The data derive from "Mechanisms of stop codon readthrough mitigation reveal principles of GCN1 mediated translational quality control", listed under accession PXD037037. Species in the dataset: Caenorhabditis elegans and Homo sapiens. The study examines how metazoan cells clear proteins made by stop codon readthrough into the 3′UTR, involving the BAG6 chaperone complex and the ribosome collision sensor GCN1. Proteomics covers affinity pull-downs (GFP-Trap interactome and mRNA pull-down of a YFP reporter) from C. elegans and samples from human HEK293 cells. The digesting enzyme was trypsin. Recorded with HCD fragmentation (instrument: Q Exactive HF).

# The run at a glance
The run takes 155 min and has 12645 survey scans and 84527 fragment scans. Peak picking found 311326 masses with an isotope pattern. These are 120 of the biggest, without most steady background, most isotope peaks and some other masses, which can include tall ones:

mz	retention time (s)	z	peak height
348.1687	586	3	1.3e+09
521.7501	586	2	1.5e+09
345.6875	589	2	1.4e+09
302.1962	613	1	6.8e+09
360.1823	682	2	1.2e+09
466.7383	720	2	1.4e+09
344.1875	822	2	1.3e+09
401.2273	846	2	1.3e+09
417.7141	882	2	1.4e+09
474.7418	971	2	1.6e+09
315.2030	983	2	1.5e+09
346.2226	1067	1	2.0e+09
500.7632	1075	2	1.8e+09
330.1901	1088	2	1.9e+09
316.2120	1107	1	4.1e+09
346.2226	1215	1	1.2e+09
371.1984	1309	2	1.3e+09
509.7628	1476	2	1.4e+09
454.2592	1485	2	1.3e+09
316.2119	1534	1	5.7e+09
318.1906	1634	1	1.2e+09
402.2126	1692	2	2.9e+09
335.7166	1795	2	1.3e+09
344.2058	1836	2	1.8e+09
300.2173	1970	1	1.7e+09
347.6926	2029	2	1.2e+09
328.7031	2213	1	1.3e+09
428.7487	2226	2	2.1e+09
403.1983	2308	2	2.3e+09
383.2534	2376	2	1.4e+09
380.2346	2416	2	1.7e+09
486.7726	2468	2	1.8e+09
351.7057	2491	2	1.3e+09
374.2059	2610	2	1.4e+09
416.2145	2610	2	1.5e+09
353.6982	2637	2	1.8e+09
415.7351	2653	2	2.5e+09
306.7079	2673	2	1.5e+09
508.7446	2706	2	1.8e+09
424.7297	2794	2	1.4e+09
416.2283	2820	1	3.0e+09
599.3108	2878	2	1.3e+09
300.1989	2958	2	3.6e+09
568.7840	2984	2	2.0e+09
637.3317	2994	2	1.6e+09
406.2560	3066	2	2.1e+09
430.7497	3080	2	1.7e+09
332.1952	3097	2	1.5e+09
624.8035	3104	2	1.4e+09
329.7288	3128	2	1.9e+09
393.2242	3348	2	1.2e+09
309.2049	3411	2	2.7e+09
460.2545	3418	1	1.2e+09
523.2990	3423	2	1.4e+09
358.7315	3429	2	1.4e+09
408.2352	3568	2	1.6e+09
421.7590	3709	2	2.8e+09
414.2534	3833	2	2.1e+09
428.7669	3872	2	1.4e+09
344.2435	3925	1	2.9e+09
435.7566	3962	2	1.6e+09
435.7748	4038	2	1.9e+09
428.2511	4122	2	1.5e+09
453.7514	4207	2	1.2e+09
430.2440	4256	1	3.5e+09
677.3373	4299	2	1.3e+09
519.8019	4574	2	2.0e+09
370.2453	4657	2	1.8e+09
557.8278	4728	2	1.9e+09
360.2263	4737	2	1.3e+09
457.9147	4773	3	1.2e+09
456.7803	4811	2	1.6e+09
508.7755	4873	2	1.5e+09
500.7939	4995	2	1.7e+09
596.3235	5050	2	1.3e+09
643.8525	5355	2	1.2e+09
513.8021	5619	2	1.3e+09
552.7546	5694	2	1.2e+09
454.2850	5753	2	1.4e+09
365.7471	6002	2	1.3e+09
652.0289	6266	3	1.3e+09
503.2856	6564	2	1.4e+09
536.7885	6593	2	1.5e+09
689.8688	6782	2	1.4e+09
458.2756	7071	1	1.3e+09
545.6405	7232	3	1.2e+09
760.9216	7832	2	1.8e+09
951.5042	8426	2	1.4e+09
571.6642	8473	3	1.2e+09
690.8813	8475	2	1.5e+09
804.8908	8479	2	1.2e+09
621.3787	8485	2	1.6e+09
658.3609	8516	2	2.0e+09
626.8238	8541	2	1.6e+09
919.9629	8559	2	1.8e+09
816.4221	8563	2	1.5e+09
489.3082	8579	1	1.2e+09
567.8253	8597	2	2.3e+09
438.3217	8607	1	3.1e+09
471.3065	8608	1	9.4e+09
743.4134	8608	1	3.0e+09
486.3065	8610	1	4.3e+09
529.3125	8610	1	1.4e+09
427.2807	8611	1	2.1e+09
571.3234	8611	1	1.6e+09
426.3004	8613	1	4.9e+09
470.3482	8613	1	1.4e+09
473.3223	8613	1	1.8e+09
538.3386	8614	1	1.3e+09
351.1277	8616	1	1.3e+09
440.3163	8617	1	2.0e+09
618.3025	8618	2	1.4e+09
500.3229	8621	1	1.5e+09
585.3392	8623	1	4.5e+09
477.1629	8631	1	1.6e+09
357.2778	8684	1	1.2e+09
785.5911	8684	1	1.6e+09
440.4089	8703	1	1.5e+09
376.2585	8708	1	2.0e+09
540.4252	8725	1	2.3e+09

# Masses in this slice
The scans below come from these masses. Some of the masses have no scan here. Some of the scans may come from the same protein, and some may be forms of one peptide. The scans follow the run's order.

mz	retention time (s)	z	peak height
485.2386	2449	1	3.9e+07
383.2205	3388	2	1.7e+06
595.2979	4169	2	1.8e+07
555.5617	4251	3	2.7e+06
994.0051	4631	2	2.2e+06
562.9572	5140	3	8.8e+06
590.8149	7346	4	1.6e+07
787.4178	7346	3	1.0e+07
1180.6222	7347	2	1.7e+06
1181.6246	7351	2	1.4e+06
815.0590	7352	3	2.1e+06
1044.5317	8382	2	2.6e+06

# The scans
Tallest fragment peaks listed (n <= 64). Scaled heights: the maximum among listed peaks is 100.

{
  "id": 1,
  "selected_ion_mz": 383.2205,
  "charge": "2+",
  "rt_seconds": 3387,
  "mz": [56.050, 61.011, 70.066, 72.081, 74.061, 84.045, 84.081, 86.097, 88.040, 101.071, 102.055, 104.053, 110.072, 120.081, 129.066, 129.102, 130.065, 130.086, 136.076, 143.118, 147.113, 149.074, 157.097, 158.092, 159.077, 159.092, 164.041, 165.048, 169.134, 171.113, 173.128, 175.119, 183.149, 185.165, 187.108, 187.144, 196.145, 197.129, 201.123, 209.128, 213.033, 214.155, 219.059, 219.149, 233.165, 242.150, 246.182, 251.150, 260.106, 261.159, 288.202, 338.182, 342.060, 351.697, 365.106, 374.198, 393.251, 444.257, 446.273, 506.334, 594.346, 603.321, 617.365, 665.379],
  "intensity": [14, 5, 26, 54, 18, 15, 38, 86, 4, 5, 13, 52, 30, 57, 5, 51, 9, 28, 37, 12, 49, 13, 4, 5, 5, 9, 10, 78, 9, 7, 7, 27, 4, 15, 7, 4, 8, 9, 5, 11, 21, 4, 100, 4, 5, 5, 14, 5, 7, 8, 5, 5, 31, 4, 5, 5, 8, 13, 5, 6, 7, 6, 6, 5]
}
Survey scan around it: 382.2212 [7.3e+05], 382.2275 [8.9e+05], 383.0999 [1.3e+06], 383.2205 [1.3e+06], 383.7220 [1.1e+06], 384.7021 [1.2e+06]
Peaks accounted for: none
Interpretation: no confident match

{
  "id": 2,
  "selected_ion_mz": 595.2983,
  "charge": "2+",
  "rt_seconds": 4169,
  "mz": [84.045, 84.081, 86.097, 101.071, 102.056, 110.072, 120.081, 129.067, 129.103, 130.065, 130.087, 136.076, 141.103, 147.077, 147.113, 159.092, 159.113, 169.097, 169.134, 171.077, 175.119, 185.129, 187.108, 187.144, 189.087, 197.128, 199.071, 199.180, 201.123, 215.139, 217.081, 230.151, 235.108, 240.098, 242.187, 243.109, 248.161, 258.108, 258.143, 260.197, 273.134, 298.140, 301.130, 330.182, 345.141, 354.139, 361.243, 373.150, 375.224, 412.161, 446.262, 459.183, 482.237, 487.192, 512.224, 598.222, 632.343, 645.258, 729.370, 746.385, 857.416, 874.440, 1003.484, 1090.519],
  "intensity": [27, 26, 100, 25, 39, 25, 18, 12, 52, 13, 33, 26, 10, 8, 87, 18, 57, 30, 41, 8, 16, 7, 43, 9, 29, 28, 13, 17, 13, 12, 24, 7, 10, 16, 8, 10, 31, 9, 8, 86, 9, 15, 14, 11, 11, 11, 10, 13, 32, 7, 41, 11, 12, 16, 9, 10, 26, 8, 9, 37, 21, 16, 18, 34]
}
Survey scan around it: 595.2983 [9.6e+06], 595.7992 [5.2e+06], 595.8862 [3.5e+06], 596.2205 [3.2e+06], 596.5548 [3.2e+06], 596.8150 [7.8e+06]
Peaks accounted for: 86.097 -> imm(L/I); 147.113 -> y1; 260.197 -> y2; 159.113 -> a2; 129.103 -> y1-H2O; 187.108 -> b2; 446.262 -> y4; 102.056 -> imm(E); 746.385 -> y6; 1090.519 -> y9; 130.087 -> y1-NH3; 375.224 -> y3; 169.097 -> b2-H2O; 189.087 -> SE-CO internal; 84.045 -> imm(E-H2O); 84.081 -> imm(K-NH3); 632.343 -> y5; 101.071 -> imm(Q); 217.081 -> SE internal; 857.416 -> y7-NH3; 159.092 -> imm(W); 1003.484 -> y8; 487.192 -> NWAD internal; 240.098 -> EQ-H2O internal; 874.440 -> y7; 298.140 -> b3-H2O; 301.130 -> NW internal; 199.071 -> SE-H2O internal; 373.150 -> WAD internal; 459.183 -> SEQN internal; 345.141 -> SEQ internal; 243.109 -> QN internal; 273.134 -> NW-CO internal; 258.108 -> EQ internal; 242.187 -> y2-H2O
Interpretation: VSEQNWADIK 99%

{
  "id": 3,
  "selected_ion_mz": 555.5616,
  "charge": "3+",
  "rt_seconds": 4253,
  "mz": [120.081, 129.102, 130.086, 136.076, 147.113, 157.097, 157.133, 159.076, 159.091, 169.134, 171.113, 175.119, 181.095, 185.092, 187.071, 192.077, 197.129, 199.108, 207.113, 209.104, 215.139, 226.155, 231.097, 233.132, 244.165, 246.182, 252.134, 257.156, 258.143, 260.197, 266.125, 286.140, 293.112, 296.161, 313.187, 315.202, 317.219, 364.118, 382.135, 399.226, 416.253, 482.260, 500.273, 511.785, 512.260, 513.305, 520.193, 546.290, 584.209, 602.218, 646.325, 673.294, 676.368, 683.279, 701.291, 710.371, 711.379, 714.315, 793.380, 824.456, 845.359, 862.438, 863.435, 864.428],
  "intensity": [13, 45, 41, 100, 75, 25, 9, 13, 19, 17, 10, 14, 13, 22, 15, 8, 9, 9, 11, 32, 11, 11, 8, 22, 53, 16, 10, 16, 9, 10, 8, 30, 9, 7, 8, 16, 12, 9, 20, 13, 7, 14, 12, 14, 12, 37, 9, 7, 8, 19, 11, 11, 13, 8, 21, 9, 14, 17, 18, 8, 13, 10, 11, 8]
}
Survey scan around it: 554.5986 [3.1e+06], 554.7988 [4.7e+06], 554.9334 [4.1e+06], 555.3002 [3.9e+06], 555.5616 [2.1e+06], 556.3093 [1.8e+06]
Peaks accounted for: 233.132 -> a2; 159.091 -> imm(W); 714.315 -> y6; 175.119 -> y1; 845.359 -> y7; 512.260 -> y4; 197.129 -> b2-CH4SO
Interpretation: M[Oxidation]LEDEWMSDHAER 75%; MLEDEWM[Oxidation]SDHAER 10%
These differ only in where the modification sits.

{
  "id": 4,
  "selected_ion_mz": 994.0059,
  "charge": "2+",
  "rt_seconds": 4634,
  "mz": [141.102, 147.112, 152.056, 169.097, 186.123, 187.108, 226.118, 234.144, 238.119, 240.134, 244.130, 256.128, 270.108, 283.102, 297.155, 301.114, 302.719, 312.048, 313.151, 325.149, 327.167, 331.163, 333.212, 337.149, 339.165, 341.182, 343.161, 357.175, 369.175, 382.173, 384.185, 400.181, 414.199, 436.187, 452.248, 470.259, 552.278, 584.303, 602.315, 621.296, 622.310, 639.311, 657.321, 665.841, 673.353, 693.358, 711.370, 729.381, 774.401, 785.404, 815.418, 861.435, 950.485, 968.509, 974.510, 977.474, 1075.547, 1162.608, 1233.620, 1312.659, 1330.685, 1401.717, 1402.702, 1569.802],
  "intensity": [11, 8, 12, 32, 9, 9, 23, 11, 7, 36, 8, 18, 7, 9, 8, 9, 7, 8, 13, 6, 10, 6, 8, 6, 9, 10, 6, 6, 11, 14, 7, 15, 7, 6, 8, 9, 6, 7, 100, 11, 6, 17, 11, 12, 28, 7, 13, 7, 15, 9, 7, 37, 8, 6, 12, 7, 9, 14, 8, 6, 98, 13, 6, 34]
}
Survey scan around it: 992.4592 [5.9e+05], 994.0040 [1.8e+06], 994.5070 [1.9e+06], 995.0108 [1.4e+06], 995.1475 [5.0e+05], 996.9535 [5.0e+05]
Peaks accounted for: 602.315 -> y6; 1330.685 -> y14; 861.435 -> y9; 240.134 -> PAA internal; 1569.802 -> y17; 169.097 -> PA internal; 673.353 -> y7; 226.118 -> b3-H2O; 256.128 -> SPA internal; 639.311 -> b8-H2O; 774.401 -> y8; 400.181 -> b5-H2O; 1162.608 -> y12; 1401.717 -> y15; 313.151 -> b4-H2O; 974.510 -> y10; 665.841 -> y14(2+); 234.144 -> y2; 141.102 -> PA-CO internal; 657.321 -> b8; 369.175 -> PGDV internal; 327.167 -> SPAA internal; 785.404 -> y17(2+); 1075.547 -> y11; 470.259 -> PASTI internal; 187.108 -> SV internal; 244.130 -> b3; 147.112 -> y1; 333.212 -> y3; 1233.620 -> y13; 584.303 -> y6-H2O; 270.108 -> PGD internal; 238.119 -> SPA-H2O internal; 343.161 -> SSPA internal; 1312.659 -> y14-H2O; 331.163 -> b4; 357.175 -> PAST internal
Interpretation: GSVSSPAAPASTISTAPGDVSK 99%

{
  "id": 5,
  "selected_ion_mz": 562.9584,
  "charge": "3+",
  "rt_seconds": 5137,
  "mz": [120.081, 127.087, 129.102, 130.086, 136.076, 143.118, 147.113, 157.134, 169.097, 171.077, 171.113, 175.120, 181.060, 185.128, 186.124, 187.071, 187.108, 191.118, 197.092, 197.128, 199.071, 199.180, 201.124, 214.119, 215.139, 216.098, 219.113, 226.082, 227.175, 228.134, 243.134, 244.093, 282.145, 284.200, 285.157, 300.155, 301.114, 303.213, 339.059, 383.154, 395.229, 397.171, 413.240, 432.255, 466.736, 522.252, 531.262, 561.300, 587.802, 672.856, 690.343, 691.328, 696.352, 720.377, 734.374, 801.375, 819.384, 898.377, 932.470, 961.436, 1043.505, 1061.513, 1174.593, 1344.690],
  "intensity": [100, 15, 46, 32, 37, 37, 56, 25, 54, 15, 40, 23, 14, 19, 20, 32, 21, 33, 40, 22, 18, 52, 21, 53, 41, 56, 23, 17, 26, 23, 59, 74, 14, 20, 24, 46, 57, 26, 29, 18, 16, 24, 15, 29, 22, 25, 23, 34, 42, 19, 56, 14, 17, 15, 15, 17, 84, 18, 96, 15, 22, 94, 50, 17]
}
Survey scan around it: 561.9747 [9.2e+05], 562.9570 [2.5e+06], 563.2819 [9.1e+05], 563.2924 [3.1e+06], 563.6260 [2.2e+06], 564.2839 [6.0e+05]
Peaks accounted for: 932.470 -> y7; 1061.513 -> y8; 819.384 -> y6; 244.093 -> NE internal; 243.134 -> LE internal; 301.114 -> NEG internal; 690.343 -> y5; 216.098 -> NE-CO internal; 147.113 -> y1; 214.119 -> b2; 199.180 -> LL-CO internal; 1174.593 -> y9; 300.155 -> EGL internal; 129.102 -> y1-H2O; 587.802 -> y9(2+); 215.139 -> LE-CO internal; 171.113 -> GL internal; 197.092 -> b2-NH3; 143.118 -> GL-CO internal; 561.300 -> y4; 187.071 -> EG internal; 130.086 -> y1-NH3; 432.255 -> y3; 303.213 -> y2; 227.175 -> LL internal; 522.252 -> y8-H2O(2+); 531.262 -> y8(2+); 1043.505 -> y8-H2O; 466.736 -> y7(2+); 186.124 -> a2; 672.856 -> y11(2+); 383.154 -> b4-NH3; 226.082 -> NE-H2O internal; 801.375 -> y6-H2O; 1344.690 -> y11; 413.240 -> EGLL internal; 282.145 -> EGL-H2O internal
Interpretation: VNEGLLELEEEERK 99%

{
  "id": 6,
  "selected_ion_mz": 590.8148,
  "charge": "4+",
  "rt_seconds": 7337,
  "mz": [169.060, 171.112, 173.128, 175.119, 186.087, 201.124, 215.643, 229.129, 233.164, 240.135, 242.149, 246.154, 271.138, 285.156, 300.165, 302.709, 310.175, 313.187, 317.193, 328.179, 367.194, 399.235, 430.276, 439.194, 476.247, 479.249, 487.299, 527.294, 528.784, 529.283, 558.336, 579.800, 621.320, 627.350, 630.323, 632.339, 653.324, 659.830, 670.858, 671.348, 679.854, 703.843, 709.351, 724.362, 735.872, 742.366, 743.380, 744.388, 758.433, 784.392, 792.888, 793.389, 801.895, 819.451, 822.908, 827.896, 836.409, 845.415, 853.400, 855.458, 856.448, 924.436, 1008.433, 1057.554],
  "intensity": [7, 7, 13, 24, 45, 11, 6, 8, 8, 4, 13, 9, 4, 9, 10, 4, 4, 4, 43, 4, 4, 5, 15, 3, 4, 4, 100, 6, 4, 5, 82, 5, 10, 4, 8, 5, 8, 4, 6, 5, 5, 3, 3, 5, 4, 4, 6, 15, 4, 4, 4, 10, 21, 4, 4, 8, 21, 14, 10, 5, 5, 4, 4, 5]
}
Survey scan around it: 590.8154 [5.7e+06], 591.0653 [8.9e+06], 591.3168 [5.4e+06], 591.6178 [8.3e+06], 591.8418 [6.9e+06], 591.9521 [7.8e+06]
Peaks accounted for: 487.299 -> y5; 558.336 -> y6; 186.087 -> b2; 317.193 -> y3; 175.119 -> y1; 836.409 -> b16-H2O(2+); 801.895 -> b15(2+); 430.276 -> y4; 744.388 -> b14(2+); 845.415 -> b16(2+); 242.149 -> LAG internal; 173.128 -> TV-CO internal; 201.124 -> TV internal; 300.165 -> y3-NH3; 621.320 -> b12-H2O(2+); 793.389 -> b15-NH3(2+); 285.156 -> b3; 246.154 -> y2; 630.323 -> b12(2+); 229.129 -> y2-NH3; 169.060 -> b2-NH3; 171.112 -> GL internal; 215.643 -> y4(2+); 670.858 -> b13-H2O(2+); 856.448 -> y9-NH3; 671.348 -> b13-NH3(2+); 679.854 -> b13(2+); 529.283 -> b10(2+); 855.458 -> y9-H2O; 579.800 -> b11(2+); 1057.554 -> b10; 819.451 -> b8; 271.138 -> NVG internal; 313.187 -> AGLA internal; 735.872 -> b14-NH3(2+); 792.888 -> b15-H2O(2+); 439.194 -> b5-NH3
Interpretation: ANVGNLLHTHTTVEDSLAGLAAR 99%

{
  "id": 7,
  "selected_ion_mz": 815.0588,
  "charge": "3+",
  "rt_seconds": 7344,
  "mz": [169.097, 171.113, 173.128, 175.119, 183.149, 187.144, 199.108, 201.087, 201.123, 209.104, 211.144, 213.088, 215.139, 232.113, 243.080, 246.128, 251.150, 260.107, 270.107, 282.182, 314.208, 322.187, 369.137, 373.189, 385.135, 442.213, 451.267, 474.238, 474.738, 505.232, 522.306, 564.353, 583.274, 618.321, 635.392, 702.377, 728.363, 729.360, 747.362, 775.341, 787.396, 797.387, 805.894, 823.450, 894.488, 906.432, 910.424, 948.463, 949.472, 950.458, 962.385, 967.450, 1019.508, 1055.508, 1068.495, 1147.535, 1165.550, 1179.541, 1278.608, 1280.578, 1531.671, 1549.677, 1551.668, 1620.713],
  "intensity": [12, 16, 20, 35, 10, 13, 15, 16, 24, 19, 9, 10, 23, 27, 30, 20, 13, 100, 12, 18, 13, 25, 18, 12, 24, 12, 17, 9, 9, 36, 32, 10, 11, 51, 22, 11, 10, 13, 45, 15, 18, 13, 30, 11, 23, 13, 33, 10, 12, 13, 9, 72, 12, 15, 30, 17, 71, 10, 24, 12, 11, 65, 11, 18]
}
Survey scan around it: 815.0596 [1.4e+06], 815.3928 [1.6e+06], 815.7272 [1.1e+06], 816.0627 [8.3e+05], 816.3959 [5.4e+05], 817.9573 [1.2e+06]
Peaks accounted for: 260.107 -> b2; 967.450 -> y8; 1165.550 -> y10; 1549.677 -> y14; 618.321 -> y5; 747.362 -> y6; 505.232 -> y4; 175.119 -> y1; 910.424 -> y7; 1068.495 -> y9; 232.113 -> a2; 322.187 -> LHA internal; 1278.608 -> b12; 201.123 -> IS internal; 385.135 -> PGDD internal; 894.488 -> b8; 173.128 -> IS-CO internal; 209.104 -> HA internal; 1620.713 -> y15; 1147.535 -> y10-H2O; 451.267 -> SILH internal; 171.113 -> PT-CO internal; 775.341 -> y14(2+); 199.108 -> PT internal; 251.150 -> LH internal; 314.208 -> ISI internal; 729.360 -> y6-H2O; 373.189 -> b3; 1280.578 -> y11; 169.097 -> AP internal; 270.107 -> PGD internal; 442.213 -> b4-H2O; 1531.671 -> y14-H2O; 823.450 -> b7; 583.274 -> y10(2+); 213.088 -> DP internal; 474.238 -> C[Carbamidomethyl]ISI internal
Interpretation: VC[Carbamidomethyl]ISILHAPGDDPTGYELSNER 99%

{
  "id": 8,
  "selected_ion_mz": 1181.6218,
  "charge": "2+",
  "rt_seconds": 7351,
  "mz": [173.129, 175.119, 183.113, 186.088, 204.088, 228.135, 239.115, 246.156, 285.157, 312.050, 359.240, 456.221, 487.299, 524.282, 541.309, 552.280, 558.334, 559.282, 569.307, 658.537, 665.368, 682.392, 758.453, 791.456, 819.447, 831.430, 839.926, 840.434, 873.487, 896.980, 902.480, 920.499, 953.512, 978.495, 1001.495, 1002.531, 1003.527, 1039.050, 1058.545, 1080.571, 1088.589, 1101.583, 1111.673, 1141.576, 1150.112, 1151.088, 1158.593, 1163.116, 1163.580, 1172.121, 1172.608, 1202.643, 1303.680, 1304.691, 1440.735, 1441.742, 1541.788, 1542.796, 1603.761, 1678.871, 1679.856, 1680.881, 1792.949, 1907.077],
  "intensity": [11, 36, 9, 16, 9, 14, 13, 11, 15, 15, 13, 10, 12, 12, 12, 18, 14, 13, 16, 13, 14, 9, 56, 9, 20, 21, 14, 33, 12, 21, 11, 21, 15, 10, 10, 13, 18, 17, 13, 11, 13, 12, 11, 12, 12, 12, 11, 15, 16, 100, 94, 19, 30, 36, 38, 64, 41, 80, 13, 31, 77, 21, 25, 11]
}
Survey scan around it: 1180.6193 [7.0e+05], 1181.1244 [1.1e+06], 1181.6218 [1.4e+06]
Peaks accounted for: 1172.121 -> precursor-NH3(2+); 1542.796 -> y15 13C; 1441.742 -> y14 13C; 758.453 -> y8; 1541.788 -> y15; 1440.735 -> y14; 175.119 -> y1; 1304.691 -> y13 13C; 840.434 -> y16(2+) 13C; 1678.871 -> y16; 1303.680 -> y13; 920.499 -> b9; 831.430 -> y16-NH3(2+); 819.447 -> b8; 1202.643 -> y12; 1003.527 -> y10 13C; 552.280 -> b6-NH3; 186.088 -> b2; 569.307 -> b6; 285.157 -> b3; 228.135 -> NL internal; 839.926 -> y16(2+); 558.334 -> y6; 665.368 -> b7-NH3; 1002.531 -> y10; 239.115 -> HT internal; 487.299 -> y5; 1101.583 -> y11; 873.487 -> y9; 541.309 -> y6-NH3; 1141.576 -> b11-NH3; 902.480 -> b9-H2O; 246.156 -> y2; 1158.593 -> b11; 456.221 -> b5; 791.456 -> a8; 682.392 -> b7
Interpretation: ANVGNLLHTHTTVEDSLAGLAAR picked at isotope +2 98%

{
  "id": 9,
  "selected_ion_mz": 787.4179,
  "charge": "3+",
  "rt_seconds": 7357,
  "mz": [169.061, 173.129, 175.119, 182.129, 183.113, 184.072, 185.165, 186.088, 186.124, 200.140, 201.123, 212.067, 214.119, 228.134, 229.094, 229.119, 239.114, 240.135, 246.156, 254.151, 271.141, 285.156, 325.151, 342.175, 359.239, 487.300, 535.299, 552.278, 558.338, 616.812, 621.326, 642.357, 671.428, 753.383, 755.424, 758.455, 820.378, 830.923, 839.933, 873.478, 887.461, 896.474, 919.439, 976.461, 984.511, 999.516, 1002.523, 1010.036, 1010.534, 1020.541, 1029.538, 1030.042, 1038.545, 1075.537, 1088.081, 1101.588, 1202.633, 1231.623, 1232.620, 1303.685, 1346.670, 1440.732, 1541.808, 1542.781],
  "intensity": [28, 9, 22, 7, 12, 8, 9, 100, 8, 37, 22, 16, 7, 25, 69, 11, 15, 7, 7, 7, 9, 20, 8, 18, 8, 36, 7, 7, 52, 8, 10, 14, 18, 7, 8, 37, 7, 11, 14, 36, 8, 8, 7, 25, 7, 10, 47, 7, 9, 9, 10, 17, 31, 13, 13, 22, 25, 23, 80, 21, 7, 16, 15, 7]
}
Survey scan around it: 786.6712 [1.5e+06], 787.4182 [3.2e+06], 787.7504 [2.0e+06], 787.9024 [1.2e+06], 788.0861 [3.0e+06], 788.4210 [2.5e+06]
Same neutral mass as scan 6, in a different charge state and at about the same time. Shared peaks include scan 6's b2, b3, y1, y2, y5 and y6.
Peaks accounted for: 186.088 -> b2; 558.338 -> y6; 1002.523 -> y10; 758.455 -> y8; 200.140 -> NL-CO internal; 487.300 -> y5; 873.478 -> y9; 1038.545 -> y20(2+); 169.061 -> b2-NH3; 1202.633 -> y12; 228.134 -> NL internal; 1101.588 -> y11; 175.119 -> y1; 201.123 -> TV internal; 1303.685 -> y13; 285.156 -> b3; 342.175 -> b4; 671.428 -> y7; 1030.042 -> y20-NH3(2+); 1440.732 -> y14; 239.114 -> HT internal; 1541.808 -> y15; 839.933 -> y16(2+); 1088.081 -> y21(2+); 183.113 -> TV-H2O internal; 229.119 -> VE internal; 830.923 -> y16-H2O(2+); 621.326 -> b12-H2O(2+); 1029.538 -> y20-H2O(2+); 271.141 -> NVG internal; 1010.534 -> y19(2+) 13C; 173.129 -> TV-CO internal; 186.124 -> NV-CO internal; 896.474 -> y17(2+); 325.151 -> b4-NH3; 887.461 -> y17-H2O(2+); 984.511 -> y10-H2O; 246.156 -> y2; 552.278 -> b6-NH3; 214.119 -> NV internal; 1010.036 -> y19(2+)
Interpretation: ANVGNLLHTHTTVEDSLAGLAAR 99%

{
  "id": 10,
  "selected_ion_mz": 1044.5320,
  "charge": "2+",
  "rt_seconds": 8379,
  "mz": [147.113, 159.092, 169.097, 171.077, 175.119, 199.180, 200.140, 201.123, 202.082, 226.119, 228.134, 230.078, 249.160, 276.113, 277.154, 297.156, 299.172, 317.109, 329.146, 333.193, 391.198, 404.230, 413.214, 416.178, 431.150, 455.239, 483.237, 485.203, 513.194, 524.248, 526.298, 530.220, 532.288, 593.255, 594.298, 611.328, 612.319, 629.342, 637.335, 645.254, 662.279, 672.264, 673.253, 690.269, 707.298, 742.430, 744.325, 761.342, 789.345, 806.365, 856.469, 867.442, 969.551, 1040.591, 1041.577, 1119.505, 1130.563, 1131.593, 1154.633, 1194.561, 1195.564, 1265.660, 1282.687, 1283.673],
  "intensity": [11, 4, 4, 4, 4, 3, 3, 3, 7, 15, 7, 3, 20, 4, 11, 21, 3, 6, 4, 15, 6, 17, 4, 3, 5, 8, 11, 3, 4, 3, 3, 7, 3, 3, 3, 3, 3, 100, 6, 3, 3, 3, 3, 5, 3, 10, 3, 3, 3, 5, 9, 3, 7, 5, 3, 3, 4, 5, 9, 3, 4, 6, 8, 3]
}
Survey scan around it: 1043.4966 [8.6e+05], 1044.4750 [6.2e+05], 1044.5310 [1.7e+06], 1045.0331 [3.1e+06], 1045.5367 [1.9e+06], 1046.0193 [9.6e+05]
Peaks accounted for: 629.342 -> y5; 297.156 -> PQA internal; 249.160 -> a2; 404.230 -> y3; 226.119 -> PQ internal; 333.193 -> y2; 277.154 -> b2; 483.237 -> PQAW internal; 147.113 -> y1; 742.430 -> y6; 856.469 -> y7; 1154.633 -> y10; 1282.687 -> y11; 969.551 -> y8; 228.134 -> LN internal; 202.082 -> NS internal; 391.198 -> b3; 1265.660 -> y11-NH3; 317.109 -> NSD internal; 806.365 -> b7; 1040.591 -> y9; 690.269 -> b6-NH3; 431.150 -> NSDN internal; 159.092 -> imm(W); 329.146 -> DNV internal; 413.214 -> VQNA internal; 789.345 -> b7-NH3; 532.288 -> y4; 416.178 -> SDNV internal; 593.255 -> b5; 299.172 -> NAL internal; 200.140 -> LN-CO internal; 707.298 -> b6; 612.319 -> y5-NH3; 230.078 -> DN internal; 1119.505 -> b10
Interpretation: YLNSDNVQNALNIPQAWK 99%

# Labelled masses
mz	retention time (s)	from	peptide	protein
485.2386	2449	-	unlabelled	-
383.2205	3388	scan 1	unlabelled	-
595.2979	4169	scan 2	VSEQNWADIK	ctsa-3.1
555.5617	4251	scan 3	M[Oxidation]LEDEWMSDHAER (site uncertain)	odr-4
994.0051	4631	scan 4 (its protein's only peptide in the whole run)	GSVSSPAAPASTISTAPGDVSK	Lipoprotein (Q7YTP2) (rests on one peptide)
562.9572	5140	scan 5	VNEGLLELEEEERK	wdr-46
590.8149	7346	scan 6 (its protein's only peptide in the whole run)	ANVGNLLHTHTTVEDSLAGLAAR	ZK1236.5 (rests on one peptide)
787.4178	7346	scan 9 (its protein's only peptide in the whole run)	ANVGNLLHTHTTVEDSLAGLAAR	ZK1236.5 (rests on one peptide)
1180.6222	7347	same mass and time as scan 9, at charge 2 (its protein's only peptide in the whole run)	ANVGNLLHTHTTVEDSLAGLAAR	ZK1236.5 (rests on one peptide)
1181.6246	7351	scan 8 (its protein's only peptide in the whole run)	ANVGNLLHTHTTVEDSLAGLAAR picked at isotope +2	ZK1236.5 (rests on one peptide)
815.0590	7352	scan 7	VC[Carbamidomethyl]ISILHAPGDDPTGYELSNER	ubc-14
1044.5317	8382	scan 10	YLNSDNVQNALNIPQAWK	ctsa-3.1

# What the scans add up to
- Scans 2 and 10: 2 peptides of Serine carboxypeptidase ctsa-3.1 (ctsa-3.1, P52716). These scans cover residues 230-239 and 375-392 of its 574 residues.